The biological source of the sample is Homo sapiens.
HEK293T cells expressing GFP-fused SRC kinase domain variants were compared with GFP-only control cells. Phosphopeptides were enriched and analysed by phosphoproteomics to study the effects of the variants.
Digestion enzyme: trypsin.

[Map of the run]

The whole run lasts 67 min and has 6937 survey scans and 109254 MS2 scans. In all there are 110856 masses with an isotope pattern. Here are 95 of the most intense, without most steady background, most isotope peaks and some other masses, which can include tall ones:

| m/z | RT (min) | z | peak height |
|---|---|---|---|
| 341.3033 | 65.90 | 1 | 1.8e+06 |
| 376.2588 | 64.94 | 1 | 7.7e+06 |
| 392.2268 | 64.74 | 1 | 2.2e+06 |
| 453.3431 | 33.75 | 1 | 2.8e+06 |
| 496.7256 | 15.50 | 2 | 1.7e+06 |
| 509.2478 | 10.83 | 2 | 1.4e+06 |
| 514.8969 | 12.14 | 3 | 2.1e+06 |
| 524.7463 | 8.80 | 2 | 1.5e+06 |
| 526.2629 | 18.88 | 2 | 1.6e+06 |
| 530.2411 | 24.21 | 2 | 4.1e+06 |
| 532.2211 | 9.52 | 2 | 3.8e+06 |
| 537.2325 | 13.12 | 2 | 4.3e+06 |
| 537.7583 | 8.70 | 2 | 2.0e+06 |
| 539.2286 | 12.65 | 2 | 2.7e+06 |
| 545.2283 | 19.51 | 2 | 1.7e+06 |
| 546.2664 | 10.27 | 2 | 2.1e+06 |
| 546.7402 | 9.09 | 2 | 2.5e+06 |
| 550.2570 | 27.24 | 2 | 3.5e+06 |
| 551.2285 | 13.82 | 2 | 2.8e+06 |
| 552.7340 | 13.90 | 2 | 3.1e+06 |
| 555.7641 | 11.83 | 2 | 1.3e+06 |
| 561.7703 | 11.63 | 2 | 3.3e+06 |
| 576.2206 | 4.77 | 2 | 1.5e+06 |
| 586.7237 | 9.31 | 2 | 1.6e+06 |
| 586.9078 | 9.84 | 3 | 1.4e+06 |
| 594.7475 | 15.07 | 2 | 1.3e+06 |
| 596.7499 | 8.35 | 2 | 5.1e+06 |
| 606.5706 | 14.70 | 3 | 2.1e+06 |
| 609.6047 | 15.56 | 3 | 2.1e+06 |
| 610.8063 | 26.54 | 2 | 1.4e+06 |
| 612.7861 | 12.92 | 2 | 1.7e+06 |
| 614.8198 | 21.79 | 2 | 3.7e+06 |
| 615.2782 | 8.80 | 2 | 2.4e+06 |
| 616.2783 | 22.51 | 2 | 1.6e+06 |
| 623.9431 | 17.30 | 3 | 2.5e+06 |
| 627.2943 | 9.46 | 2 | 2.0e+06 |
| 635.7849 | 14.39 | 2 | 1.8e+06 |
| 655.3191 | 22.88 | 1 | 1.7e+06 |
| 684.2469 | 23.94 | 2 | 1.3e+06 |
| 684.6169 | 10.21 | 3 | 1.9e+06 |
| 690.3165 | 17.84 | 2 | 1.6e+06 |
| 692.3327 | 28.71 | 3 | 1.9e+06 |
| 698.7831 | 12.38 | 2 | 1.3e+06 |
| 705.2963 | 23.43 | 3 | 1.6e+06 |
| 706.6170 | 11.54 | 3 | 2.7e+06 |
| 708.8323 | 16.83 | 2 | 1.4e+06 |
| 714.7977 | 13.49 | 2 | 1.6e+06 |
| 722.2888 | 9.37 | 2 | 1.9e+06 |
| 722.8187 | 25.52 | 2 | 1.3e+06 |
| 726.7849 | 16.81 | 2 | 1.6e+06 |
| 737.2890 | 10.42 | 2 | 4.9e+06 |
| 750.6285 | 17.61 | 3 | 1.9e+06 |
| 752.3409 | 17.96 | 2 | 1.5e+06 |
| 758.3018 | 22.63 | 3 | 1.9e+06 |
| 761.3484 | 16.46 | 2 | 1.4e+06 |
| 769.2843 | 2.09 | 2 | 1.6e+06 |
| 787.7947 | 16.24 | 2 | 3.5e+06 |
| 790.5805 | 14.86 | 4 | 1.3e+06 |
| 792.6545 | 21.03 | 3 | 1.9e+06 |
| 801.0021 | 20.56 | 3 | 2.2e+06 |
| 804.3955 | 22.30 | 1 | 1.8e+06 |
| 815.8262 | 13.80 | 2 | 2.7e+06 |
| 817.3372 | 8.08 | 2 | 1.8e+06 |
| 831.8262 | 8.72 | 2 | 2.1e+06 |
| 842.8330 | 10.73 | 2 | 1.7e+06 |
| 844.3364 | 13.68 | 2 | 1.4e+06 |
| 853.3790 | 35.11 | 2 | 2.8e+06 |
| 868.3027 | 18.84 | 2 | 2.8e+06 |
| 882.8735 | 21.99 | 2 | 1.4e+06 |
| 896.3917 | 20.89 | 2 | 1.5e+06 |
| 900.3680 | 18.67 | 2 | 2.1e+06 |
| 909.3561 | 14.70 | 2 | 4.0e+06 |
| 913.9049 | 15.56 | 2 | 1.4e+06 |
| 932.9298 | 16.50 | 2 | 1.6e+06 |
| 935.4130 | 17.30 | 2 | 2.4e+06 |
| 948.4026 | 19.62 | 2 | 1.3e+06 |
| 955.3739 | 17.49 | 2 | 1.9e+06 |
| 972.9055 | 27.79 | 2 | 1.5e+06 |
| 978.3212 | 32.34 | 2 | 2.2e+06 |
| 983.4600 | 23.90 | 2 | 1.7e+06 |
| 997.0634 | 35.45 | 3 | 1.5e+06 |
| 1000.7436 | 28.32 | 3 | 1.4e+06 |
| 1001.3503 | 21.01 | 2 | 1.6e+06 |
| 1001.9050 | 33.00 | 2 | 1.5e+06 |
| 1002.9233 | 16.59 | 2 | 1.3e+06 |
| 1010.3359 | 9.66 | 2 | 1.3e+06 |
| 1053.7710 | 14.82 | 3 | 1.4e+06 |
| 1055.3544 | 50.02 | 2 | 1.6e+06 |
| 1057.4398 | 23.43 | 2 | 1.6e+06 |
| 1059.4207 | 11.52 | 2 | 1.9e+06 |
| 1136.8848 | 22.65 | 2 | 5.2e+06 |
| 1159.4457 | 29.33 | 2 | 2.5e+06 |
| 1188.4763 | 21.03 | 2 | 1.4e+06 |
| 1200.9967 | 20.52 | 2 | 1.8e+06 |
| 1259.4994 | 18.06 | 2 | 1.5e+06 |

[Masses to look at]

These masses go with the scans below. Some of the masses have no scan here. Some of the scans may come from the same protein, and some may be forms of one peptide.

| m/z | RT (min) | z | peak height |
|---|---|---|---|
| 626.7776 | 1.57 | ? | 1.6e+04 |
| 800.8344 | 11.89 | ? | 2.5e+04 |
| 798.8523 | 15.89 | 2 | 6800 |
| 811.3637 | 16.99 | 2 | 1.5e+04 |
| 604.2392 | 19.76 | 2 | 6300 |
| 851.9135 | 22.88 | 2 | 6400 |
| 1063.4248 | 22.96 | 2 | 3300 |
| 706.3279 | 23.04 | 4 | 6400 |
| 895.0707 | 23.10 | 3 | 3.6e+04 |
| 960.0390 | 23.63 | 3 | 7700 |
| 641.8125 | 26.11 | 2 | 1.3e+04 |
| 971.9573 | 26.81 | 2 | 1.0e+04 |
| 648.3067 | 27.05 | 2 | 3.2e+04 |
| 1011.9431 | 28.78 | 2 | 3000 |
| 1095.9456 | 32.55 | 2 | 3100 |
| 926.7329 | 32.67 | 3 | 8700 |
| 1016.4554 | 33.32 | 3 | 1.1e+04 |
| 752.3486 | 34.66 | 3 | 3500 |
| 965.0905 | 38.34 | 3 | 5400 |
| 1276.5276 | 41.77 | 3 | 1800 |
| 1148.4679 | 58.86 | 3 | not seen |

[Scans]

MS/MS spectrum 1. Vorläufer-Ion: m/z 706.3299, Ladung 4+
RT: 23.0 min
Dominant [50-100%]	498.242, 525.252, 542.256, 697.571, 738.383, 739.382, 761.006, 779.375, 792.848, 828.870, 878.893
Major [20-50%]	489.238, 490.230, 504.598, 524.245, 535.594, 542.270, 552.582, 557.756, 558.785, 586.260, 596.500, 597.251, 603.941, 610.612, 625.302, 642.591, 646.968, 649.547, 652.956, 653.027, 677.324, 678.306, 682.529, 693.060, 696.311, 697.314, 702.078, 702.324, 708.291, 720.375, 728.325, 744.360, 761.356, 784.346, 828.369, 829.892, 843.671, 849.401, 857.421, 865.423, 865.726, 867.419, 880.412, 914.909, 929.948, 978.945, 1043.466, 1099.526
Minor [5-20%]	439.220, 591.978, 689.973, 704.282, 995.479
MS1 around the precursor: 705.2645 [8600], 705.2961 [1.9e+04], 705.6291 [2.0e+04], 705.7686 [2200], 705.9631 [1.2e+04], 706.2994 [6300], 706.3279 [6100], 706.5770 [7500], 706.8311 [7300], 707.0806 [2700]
Putative peptide: QVAGDAPVEQATAETAS(ph)PVHREEHGR
Match confidence: moderate
Other contenders: QVAGDAPVEQATAET(ph)ASPVHREEHGR [very weak]
Localization is not certain.
Peak identities (best match):
y4 498.242
y9²⁺ 558.785
y12²⁺ 728.325
y13²⁺ 792.848
y14²⁺ 828.369
y14³⁺ 552.582
y15²⁺ 878.893
y15³⁺ 586.260
y20³⁺ 761.006
y24³⁺ 865.726
y24⁴⁺ 649.547
b6 542.256
b8 738.383
b9 867.419
b10 995.479
y9-NH3 1099.526
y13-NH3²⁺ 784.346
y14-H3PO4²⁺ 779.375
y15-H3PO4²⁺ 829.892
y16-H3PO4²⁺ 865.423
b6-H2O 524.245
b8-H2O 720.375
b9-H2O 849.401
prec-NH3⁴⁺ 702.078
prec-NH3⁴⁺ M+1 702.324
y14²⁺ M+1 828.870

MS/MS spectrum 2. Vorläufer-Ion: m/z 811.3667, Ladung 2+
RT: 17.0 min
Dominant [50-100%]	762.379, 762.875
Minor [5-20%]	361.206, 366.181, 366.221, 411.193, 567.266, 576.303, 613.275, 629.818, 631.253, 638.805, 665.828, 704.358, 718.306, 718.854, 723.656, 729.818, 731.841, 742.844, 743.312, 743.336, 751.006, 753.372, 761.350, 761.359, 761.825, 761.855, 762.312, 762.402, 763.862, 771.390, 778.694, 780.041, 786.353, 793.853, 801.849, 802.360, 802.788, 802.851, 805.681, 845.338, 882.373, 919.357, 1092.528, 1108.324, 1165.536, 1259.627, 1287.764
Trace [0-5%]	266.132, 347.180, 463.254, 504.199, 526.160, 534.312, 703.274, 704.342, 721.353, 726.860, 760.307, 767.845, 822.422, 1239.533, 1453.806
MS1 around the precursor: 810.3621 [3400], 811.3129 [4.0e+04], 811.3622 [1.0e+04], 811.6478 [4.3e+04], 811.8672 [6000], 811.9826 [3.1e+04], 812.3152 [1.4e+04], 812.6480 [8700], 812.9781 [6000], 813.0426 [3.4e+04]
Putative peptide: HQVS(ph)VEGTNQTDVK
Match confidence: strong
Peak identities:
y3 361.206
y6 704.358
y13²⁺ 742.844
b5 631.253
b6 760.307
y11-H2O 1239.533
y12-H3PO4²⁺ 629.818
b3-H2O 347.180
prec-H3PO4²⁺ 762.379
prec-H2O²⁺ 802.360
prec-NH3²⁺ 802.851

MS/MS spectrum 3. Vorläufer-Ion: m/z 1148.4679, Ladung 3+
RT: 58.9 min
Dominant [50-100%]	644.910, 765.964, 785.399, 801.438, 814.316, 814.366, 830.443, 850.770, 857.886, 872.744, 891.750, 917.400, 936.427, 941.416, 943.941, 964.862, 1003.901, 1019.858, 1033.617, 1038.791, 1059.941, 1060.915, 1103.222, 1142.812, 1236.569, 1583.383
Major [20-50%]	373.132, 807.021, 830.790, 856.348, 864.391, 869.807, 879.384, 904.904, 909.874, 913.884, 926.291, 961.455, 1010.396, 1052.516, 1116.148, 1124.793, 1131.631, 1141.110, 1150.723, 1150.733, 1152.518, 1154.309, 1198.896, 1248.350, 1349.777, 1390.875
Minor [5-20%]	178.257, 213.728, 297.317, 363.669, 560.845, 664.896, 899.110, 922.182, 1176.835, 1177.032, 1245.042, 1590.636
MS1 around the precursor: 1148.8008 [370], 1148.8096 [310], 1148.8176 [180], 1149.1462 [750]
Putative peptide: not identified

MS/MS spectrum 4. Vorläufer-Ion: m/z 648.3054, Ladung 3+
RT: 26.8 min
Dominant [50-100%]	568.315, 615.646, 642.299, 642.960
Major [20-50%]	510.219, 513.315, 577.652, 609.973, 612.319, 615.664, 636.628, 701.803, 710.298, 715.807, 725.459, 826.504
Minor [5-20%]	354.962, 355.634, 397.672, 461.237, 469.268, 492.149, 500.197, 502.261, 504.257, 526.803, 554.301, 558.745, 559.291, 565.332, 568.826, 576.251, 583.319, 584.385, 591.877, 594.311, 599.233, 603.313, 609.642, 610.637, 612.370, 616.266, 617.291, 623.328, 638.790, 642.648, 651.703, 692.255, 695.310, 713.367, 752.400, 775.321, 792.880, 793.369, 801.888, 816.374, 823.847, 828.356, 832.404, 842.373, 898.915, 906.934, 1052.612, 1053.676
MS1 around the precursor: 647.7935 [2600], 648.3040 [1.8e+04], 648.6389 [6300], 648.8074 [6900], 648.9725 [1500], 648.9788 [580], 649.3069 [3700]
Putative peptide: NRSS(ph)GKT(ph)PETLVPTAPK
Match confidence: weak
Other contenders: NRS(ph)SGKT(ph)PETLVPTAPK [very weak]
Localization is not certain.
Peak identities (best match):
y6 612.370
y7 725.459
y8 826.504
y10²⁺ 526.803
y14²⁺ 793.369
b6 710.298
b12²⁺ 715.807
y9-H2O²⁺ 469.268
y11-H3PO4²⁺ 568.315
b6-H3PO4 612.319
b9-H3PO4²⁺ 510.219
b11-H3PO4²⁺ 617.291
prec-H3PO4³⁺ 615.646
prec-H2O³⁺ 642.299

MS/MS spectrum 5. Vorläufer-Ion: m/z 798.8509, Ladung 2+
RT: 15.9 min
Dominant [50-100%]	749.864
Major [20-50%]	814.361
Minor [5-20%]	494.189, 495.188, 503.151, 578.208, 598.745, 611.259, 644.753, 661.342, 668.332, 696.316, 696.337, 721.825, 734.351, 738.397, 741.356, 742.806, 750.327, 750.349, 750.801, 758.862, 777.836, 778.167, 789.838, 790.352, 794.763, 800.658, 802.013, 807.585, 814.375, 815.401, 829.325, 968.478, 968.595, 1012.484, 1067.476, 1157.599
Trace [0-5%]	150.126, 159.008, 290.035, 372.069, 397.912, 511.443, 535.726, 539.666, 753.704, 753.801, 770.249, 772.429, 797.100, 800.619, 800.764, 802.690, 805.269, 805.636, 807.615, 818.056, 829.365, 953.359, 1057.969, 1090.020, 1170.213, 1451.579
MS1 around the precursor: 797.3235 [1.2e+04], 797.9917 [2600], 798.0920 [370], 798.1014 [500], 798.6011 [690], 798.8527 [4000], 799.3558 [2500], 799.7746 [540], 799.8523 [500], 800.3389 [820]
Putative peptide: (pyro)-QTETSVNASRS(ph)PEK
Match confidence: moderate
Other contenders: (pyro)-QTETSVNAS(ph)RSPEK [very weak]
Localization is not certain.
Peak identities (best match):
y5 696.316
y9 1067.476
b8 814.361
y11-H3PO4 1157.599
b6-H2O 611.259
prec-H3PO4²⁺ 749.864
prec-H2O²⁺ 789.838

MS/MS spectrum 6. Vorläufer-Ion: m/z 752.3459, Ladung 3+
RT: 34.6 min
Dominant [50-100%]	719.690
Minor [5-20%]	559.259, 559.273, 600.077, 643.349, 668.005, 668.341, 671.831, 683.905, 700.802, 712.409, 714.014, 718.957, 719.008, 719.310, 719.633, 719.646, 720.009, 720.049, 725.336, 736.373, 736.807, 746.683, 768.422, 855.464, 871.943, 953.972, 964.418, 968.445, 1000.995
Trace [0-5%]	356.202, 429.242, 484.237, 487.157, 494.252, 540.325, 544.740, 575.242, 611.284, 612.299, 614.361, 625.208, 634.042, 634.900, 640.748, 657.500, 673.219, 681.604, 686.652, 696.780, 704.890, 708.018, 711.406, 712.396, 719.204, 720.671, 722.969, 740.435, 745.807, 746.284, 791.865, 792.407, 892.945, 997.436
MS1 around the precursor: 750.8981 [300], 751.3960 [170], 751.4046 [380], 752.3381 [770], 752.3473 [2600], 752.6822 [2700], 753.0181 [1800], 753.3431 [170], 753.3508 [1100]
Putative peptide: SS(ph)PYGTLKPEEMSGPGLAEPK
Match confidence: weak
Other contenders: S(ph)SPYGTLKPEEMSGPGLAEPK [very weak]; SSPY(ph)GTLKPEEMSGPGLAEPK [very weak]
Localization is not certain.
Peak identities (best match):
y6 614.361
y7 711.406
y7²⁺ 356.202
y8 768.422
y9 855.464
y19²⁺ 1000.995
b6 673.219
b12²⁺ 700.802
b6-H3PO4 575.242
b18-H3PO4²⁺ 892.945
b19-H2O²⁺ 997.436
prec-H3PO4³⁺ 719.690
prec-NH3³⁺ 746.683
int. KPEE 484.237

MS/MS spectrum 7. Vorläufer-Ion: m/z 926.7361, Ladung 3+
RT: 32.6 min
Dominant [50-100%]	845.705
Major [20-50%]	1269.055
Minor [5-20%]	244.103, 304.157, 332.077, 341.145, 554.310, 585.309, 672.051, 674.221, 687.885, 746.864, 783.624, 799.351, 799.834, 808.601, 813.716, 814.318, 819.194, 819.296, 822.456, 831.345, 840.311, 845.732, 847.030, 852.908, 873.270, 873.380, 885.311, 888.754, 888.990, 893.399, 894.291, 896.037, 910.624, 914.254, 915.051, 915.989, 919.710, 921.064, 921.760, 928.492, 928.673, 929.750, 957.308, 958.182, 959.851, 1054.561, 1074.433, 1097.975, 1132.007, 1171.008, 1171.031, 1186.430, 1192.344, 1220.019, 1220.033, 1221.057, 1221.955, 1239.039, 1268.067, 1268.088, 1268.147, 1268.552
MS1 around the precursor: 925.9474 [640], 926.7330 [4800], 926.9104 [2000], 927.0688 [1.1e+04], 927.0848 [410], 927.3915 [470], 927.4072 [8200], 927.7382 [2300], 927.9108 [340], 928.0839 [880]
Putative peptide: DQPPFGDSDDSVEADKSS(ph)PGIHLER
Match confidence: weak
Other contenders: DQPPFGDSDDSVEADKS(ph)SPGIHLER [very weak]; DQPPFGDSDDS(ph)VEADKSSPGIHLER [very weak]
Localization is not certain.
Peak identities (best match):
y2 304.157
y4 554.310
y15²⁺ 852.908
y21²⁺ 1171.008
y23²⁺ 1268.067
b3 341.145
prec-NH3³⁺ 921.064

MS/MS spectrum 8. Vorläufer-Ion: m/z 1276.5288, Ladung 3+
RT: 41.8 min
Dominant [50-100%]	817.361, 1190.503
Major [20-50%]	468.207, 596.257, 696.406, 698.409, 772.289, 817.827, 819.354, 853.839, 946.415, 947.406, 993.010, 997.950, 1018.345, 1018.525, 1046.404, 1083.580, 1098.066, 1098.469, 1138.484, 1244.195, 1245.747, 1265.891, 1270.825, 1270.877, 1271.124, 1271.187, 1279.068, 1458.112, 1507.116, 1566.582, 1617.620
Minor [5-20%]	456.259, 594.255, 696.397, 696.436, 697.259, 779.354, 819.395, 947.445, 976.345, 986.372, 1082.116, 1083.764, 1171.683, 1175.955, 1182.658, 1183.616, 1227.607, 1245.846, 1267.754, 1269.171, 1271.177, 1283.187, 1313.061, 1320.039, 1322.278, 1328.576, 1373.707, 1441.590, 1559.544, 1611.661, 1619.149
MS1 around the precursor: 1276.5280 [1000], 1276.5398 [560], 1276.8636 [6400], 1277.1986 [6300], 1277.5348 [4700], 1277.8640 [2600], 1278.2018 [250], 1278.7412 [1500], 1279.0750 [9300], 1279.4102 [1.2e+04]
Putative peptide: WTPVIVSNSVVS(ph)EEEEEEAEEGENEEPQC(cam)QER
Match confidence: weak
Peak identities:
y6 817.361
y17²⁺ 1046.404
y26²⁺ 1566.582
b6 696.406
b10 1083.580
b11 1182.658

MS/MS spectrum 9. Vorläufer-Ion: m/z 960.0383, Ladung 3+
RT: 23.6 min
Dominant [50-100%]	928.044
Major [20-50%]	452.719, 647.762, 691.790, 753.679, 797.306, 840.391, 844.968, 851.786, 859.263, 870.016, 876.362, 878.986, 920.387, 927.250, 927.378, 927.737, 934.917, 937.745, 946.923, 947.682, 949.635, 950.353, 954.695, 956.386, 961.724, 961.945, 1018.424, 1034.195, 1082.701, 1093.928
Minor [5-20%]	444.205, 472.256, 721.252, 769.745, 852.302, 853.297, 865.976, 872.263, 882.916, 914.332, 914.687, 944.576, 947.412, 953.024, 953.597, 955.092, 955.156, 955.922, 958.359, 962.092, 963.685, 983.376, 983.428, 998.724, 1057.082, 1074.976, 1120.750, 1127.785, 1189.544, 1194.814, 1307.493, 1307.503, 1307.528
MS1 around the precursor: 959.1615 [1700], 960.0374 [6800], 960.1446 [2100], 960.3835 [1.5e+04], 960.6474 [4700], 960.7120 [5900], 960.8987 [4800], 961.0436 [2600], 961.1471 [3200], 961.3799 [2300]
Putative peptide: HQEVQDQDPVFQGS(ph)DSSGYQS(ph)DHK
Match confidence: very weak
Other contenders: HET(ph)SC(cam)DQSEGSGSSEEDEWRSDRK [very weak]; HQEVQDQDPVFQGSDSS(ph)GYQS(ph)DHK [very weak]; HQEVQDQDPVFQGSDS(ph)SGYQS(ph)DHK [very weak]
Peak identities (best match):
y7 914.332
y14²⁺ 851.786
y8-H2O 983.376
y13-NH3²⁺ 769.745
y17-H3PO4²⁺ 958.359
prec-H3PO4³⁺ 927.378

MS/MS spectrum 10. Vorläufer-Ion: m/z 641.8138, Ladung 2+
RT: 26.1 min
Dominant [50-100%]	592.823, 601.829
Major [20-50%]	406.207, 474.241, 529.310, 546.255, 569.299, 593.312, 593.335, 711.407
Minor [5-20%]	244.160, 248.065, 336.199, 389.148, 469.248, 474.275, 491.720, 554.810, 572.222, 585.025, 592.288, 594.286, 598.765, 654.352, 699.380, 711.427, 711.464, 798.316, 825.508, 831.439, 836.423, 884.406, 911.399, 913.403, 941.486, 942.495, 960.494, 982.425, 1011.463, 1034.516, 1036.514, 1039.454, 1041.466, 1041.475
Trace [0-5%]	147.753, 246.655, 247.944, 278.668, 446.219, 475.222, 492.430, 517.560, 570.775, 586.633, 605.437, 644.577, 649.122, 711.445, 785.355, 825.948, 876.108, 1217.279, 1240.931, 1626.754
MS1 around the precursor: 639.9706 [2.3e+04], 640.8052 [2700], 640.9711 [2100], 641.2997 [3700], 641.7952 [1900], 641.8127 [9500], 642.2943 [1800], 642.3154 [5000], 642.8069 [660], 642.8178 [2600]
Putative peptide: S(ph)RFTPELQPK
Match confidence: weak
Other contenders: SRFT(ph)PELQPK [very weak]
Localization is not certain.
Peak identities (best match):
y6 711.407
b4 572.222
b6 798.316
b7 911.399
b8 1039.454
y8-NH3 942.495
b4-H3PO4 474.241
b8-H3PO4 941.486
a8 1011.463
prec-H3PO4²⁺ 592.823

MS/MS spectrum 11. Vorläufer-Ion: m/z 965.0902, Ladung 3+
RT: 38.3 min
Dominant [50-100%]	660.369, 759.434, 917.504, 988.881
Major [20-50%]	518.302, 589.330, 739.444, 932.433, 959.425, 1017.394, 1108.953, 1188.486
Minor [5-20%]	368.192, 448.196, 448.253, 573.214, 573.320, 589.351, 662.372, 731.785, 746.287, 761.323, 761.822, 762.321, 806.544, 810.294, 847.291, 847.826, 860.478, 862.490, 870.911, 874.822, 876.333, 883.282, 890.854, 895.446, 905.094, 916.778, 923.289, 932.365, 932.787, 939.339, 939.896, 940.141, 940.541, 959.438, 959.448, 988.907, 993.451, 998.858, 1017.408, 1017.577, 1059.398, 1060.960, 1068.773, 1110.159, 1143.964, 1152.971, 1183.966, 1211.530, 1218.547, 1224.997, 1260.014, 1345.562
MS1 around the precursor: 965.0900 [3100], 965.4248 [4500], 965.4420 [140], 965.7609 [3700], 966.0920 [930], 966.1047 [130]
Putative peptide: AISVRGDS(ph)EEAS(ph)GAEEEVGTVAAAATAGK
Match confidence: weak
Other contenders: AIS(ph)VRGDS(ph)EEASGAEEEVGTVAAAATAGK [very weak]; AIS(ph)VRGDSEEAS(ph)GAEEEVGTVAAAATAGK [very weak]
Localization is not certain.
Peak identities (best match):
y7 589.330
y8 660.369
y9 759.434
y10 860.478
y11 917.504
y13²⁺ 573.320
y24²⁺ 1183.966
b15²⁺ 810.294
b16²⁺ 874.822
b17²⁺ 939.339
b18²⁺ 988.881
b19²⁺ 1017.394
b22²⁺ 1152.971
b23²⁺ 1188.486
b27²⁺ 1345.562
b15-H3PO4²⁺ 761.323
b18-H3PO4²⁺ 939.896
b20-NH3²⁺ 1059.398
b22-H2O²⁺ 1143.964
prec-H3PO4³⁺ 932.433
prec-NH3³⁺ 959.425
b15-H3PO4²⁺ M+1 761.822
b15-H3PO4²⁺ M+2 762.321

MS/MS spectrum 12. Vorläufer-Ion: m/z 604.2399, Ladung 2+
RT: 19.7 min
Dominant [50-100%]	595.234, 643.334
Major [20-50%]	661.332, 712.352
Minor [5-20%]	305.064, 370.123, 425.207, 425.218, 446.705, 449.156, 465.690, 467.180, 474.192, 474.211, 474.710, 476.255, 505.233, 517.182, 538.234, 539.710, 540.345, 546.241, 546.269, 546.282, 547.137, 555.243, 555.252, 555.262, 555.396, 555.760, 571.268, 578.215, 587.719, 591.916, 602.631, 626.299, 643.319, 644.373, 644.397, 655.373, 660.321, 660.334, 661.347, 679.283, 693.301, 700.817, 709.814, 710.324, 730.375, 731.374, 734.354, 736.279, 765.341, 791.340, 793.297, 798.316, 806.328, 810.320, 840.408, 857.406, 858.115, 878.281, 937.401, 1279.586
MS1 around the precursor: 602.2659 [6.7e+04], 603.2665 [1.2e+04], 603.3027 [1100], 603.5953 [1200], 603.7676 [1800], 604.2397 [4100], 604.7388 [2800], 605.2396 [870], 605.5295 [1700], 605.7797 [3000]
Putative peptide: EMHS(ph)PGQWR
Match confidence: very strong
Peak identities:
y4 546.282
y5 643.334
y6 810.320
y7²⁺ 474.192
y8²⁺ 539.710
b8²⁺ 517.182
y5-NH3 626.299
y6-H3PO4 712.352
y6-NH3 793.297
y7-H3PO4²⁺ 425.207
y7-NH3²⁺ 465.690
b4-H2O 547.137
prec-H3PO4²⁺ 555.252
prec-H2O²⁺ 595.234
int. HS(ph) 305.064

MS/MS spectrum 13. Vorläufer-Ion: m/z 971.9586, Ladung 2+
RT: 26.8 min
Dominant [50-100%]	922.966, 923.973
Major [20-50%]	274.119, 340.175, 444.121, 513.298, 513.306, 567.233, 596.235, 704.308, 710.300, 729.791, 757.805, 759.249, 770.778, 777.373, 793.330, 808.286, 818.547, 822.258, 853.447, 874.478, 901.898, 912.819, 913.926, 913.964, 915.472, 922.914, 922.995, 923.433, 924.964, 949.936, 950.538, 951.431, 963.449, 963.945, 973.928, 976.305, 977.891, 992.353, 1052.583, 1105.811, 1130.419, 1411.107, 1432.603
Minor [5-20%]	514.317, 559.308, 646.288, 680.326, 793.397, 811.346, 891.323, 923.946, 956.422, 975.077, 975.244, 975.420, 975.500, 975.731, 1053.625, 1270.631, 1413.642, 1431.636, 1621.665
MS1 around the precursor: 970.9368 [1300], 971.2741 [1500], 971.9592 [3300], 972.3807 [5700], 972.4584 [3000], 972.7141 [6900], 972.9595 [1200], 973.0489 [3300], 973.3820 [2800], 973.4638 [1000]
Putative peptide: NRS(ph)SGKT(ph)PETLVPTAPK
Match confidence: moderate
Other contenders: NRSS(ph)GKT(ph)PETLVPTAPK [very weak]
Localization is not certain.
Peak identities (best match):
y5 513.306
y10 1052.583
b6 710.300
b7 891.323
b3-H3PO4 340.175
b7-H3PO4 793.330
prec-H3PO4²⁺ 922.966
prec-NH3²⁺ 963.449
prec-NH3²⁺ M+1 963.945

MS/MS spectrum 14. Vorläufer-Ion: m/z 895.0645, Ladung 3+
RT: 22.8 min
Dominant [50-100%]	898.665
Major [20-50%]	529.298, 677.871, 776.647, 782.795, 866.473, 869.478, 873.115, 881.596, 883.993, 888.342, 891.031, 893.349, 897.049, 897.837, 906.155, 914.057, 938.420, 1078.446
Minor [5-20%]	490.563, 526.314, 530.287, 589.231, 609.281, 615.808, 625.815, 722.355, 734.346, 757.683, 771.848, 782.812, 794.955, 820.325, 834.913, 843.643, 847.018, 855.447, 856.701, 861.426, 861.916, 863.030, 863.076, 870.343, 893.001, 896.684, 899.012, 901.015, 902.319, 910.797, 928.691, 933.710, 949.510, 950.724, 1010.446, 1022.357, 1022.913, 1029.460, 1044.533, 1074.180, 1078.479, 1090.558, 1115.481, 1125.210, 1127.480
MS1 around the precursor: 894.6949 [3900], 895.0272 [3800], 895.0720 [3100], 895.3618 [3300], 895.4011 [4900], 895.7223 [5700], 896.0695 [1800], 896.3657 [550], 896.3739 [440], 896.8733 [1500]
Putative peptide: KTGS(ph)PGGPGVSGGS(ph)PAGGAGGGSSGLPPSTK
Match confidence: very weak
Other contenders: KTGSPGGPGVS(ph)GGS(ph)PAGGAGGGSSGLPPSTK [very weak]
Localization is not certain.
Peak identities (best match):
y5 529.298
y12 1044.533
b19²⁺ 820.325
y9-H2O 855.447
y25-H2O²⁺ 1029.460

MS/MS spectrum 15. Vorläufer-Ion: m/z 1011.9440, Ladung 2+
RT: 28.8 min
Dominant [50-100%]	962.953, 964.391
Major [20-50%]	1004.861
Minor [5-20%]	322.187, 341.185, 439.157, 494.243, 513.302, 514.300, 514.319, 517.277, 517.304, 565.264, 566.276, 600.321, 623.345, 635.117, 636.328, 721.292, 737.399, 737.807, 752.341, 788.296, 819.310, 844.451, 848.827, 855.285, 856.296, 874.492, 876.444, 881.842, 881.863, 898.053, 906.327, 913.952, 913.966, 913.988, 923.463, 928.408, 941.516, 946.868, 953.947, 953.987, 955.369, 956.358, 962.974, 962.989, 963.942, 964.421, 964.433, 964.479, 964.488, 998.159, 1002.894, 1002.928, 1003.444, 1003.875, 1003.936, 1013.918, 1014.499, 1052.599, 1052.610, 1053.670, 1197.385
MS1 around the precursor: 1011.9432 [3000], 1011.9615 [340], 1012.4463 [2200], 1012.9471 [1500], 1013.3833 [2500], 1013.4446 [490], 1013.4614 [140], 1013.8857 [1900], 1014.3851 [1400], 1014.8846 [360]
Putative peptide: NRS(ph)S(ph)GKT(ph)PETLVPTAPK
Match confidence: very weak
Peak identities:
y5 513.302
y10 1052.599
b9 1197.385
b15-NH3²⁺ 881.842
prec-H3PO4²⁺ 962.953
prec-H2O²⁺ 1002.928
prec-NH3²⁺ 1003.444

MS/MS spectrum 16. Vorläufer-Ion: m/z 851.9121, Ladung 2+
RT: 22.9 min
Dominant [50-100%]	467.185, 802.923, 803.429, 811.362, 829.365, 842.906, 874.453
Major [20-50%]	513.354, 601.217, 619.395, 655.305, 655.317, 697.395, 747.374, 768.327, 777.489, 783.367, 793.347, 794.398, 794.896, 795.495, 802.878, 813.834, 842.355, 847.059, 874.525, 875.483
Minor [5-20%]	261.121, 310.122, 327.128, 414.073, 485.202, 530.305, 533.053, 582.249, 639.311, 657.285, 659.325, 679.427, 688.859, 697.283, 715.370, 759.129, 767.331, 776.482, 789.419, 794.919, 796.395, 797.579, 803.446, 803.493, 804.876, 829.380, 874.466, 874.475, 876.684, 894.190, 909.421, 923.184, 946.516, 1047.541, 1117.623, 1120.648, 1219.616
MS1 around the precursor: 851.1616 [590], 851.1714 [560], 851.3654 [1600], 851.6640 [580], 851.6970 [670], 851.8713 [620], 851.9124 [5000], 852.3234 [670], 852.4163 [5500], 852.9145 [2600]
Putative peptide: DPNSATATAPPS(ph)PLKR
Match confidence: strong
Peak identities:
y4 513.354
y7 874.453
y13²⁺ 688.859
y15²⁺ 794.398
b3 327.128
b5 485.202
b7 657.285
b9 829.365
y6-H3PO4 679.427
y7-H3PO4 776.482
y11-H3PO4 1120.648
b5-H2O 467.185
b9-H2O 811.362
prec-H3PO4²⁺ 802.923
prec-H2O²⁺ 842.906
y15²⁺ M+1 794.896
prec-H3PO4²⁺ M+1 803.429

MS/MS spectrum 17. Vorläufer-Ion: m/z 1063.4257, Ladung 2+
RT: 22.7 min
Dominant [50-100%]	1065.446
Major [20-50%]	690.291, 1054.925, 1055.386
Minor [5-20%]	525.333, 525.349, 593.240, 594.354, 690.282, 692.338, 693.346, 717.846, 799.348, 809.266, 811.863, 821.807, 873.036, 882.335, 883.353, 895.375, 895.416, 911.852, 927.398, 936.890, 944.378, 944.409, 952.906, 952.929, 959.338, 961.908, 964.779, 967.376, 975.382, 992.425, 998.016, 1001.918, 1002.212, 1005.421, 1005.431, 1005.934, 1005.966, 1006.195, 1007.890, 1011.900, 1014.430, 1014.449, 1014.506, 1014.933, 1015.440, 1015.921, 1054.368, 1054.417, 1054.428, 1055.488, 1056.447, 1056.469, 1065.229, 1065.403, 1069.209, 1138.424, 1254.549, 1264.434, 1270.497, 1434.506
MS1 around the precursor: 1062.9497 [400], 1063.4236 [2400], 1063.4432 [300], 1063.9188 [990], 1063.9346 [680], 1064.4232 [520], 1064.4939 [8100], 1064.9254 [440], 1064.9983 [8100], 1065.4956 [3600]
Putative peptide: KPVTVS(ph)PTT(ph)PTS(ph)PTEGEAS
Match confidence: moderate
Other contenders: KPVTVS(ph)PT(ph)TPTS(ph)PTEGEAS [very weak]; KPVTVS(ph)PTT(ph)PT(ph)SPTEGEAS [very weak]
Localization is not certain.
Peak identities (best match):
y6 593.240
y7 690.291
y10 1055.386
y13 1434.506
b5 525.333
b6 692.338
b15²⁺ 882.335
b17²⁺ 975.382
y11-H3PO4 1138.424
b6-H3PO4 594.354
b9-NH3 1054.428
b18-H3PO4²⁺ 961.908
prec-H3PO4²⁺ 1014.430
prec-H2O²⁺ 1054.417
prec-NH3²⁺ 1054.925
prec-H3PO4²⁺ M+1 1014.933
prec-H3PO4²⁺ M+2 1015.440

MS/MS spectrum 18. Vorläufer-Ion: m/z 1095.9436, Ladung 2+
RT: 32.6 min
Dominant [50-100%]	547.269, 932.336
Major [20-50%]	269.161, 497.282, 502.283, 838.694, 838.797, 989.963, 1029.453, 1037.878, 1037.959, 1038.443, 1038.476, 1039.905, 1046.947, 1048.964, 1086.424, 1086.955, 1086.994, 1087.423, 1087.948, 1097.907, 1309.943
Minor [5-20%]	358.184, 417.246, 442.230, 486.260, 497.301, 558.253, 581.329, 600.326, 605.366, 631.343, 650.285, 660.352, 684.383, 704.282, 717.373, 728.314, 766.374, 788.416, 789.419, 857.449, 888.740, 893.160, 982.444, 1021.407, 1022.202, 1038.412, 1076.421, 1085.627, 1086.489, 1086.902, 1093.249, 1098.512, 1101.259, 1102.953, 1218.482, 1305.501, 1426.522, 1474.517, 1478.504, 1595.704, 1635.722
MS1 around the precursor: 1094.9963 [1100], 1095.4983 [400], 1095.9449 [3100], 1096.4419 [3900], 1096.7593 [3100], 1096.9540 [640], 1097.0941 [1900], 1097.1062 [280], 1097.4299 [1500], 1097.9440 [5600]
Putative peptide: ITLSSQSASS(ph)S(ph)SEEGYLER
Match confidence: weak
Other contenders: ITLSSQSAS(ph)SS(ph)SEEGYLER [very weak]; ITLSSQSAS(ph)S(ph)SSEEGYLER [very weak]
Localization is not certain.
Peak identities (best match):
y3 417.246
y6 766.374
y8 982.444
y12 1474.517
y16²⁺ 932.336
b5 502.283
b7 717.373
b8 788.416
y10-H3PO4 1218.482
y11-H3PO4 1305.501
b9-H2O 857.449
prec-H3PO4²⁺ 1046.947
prec-H2O²⁺ 1086.955
prec-NH3²⁺ 1087.423

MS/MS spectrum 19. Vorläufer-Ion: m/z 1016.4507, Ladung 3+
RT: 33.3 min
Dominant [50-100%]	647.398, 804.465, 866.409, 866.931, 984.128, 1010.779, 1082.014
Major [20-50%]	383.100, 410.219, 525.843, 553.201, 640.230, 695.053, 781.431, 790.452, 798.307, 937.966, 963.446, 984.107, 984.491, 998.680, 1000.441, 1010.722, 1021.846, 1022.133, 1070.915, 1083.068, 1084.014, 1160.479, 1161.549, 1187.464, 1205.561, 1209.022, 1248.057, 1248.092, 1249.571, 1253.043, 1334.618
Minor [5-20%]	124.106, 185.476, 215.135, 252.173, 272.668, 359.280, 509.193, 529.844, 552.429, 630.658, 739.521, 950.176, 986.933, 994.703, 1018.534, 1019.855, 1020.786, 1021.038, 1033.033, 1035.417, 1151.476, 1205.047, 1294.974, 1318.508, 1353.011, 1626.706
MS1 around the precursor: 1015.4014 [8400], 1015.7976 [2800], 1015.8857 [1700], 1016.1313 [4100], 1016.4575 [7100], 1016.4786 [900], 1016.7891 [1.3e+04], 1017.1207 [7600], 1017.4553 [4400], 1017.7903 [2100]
Putative peptide: T(ph)NSGISSASGGSTEPTT(ph)PDSERPAQALLR
Match confidence: very weak
Other contenders: T(ph)NSGISSASGGS(ph)TEPTTPDSERPAQALLR [very weak]; T(ph)NSGISSASGGSTEPTTPDS(ph)ERPAQALLR [very weak]; T(ph)NSGISSASGGST(ph)EPTTPDSERPAQALLR [very weak]
Localization is not certain.
Peak identities (best match):
y15²⁺ 866.409
y20²⁺ 1082.014
y24²⁺ 1248.057
b3 383.100
b5 553.201
b6 640.230
b8 798.307
b13 1187.464
y20-H3PO4²⁺ 1033.033
prec-NH3³⁺ 1010.779

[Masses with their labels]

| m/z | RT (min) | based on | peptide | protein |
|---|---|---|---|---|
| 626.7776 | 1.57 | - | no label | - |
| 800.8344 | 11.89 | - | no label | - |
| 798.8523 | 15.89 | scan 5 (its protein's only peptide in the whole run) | (pyro)-QTETSVNASRS(ph)PEK (site uncertain) | MPHOSPH9 (rests on one peptide) |
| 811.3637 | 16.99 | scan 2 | HQVS(ph)VEGTNQTDVK | MDC1 |
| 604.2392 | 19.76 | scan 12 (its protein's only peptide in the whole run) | EMHS(ph)PGQWR | DXO (rests on one peptide) |
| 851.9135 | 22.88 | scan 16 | DPNSATATAPPS(ph)PLKR | RREB1 |
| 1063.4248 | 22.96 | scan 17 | KPVTVS(ph)PTT(ph)PTS(ph)PTEGEAS (uncertain) | DYNC1LI1, if the peptide is right |
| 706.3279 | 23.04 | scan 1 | QVAGDAPVEQATAETAS(ph)PVHREEHGR (site uncertain) | RREB1 |
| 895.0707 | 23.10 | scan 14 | KTGS(ph)PGGPGVSGGS(ph)PAGGAGGGSSGLPPSTK (only a guess) | DYNC1LI1, if the peptide is right |
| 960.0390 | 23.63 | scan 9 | HQEVQDQDPVFQGS(ph)DSSGYQS(ph)DHK (only a guess) | POLR1F, if the peptide is right |
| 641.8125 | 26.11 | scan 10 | S(ph)RFTPELQPK (site uncertain) | MDC1 |
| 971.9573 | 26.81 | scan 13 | NRS(ph)SGKT(ph)PETLVPTAPK (site uncertain) | MDC1 |
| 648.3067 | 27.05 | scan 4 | NRSS(ph)GKT(ph)PETLVPTAPK (site uncertain) | MDC1 |
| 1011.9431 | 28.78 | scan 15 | NRS(ph)S(ph)GKT(ph)PETLVPTAPK (only a guess) | MDC1, if the peptide is right |
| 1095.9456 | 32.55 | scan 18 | ITLSSQSASS(ph)S(ph)SEEGYLER (site uncertain) | KAT6A |
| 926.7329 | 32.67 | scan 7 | DQPPFGDSDDSVEADKSS(ph)PGIHLER (site uncertain) | MDC1 |
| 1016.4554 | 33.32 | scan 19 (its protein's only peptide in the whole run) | T(ph)NSGISSASGGSTEPTT(ph)PDSERPAQALLR (only a guess) | RALGAPB, if the peptide is right (rests on one peptide) |
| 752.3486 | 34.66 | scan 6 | SS(ph)PYGTLKPEEMSGPGLAEPK (site uncertain) | PRRC2B |
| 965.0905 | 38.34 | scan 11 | AISVRGDS(ph)EEAS(ph)GAEEEVGTVAAAATAGK (site uncertain) | SALL2 |
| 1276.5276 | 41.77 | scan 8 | WTPVIVSNSVVS(ph)EEEEEEAEEGENEEPQC(cam)QER (uncertain) | KAT6A, if the peptide is right |
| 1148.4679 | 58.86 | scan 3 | no label | - |

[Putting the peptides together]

- Scans 1 and 16: 2 peptides of Ras-responsive element-binding protein 1 (RREB1, Q92766). These scans cover residues 150-165 and 1304-1329 of its 1687 residues.
- Scans 2, 4, 7, 10 and 13: 4 peptides of Mediator of DNA damage checkpoint protein 1 (MDC1, Q14676). These scans cover residues 488-512, 541-554, 1397-1413 and 1797-1806 of its 2089 residues. Scan 15 may belong here too.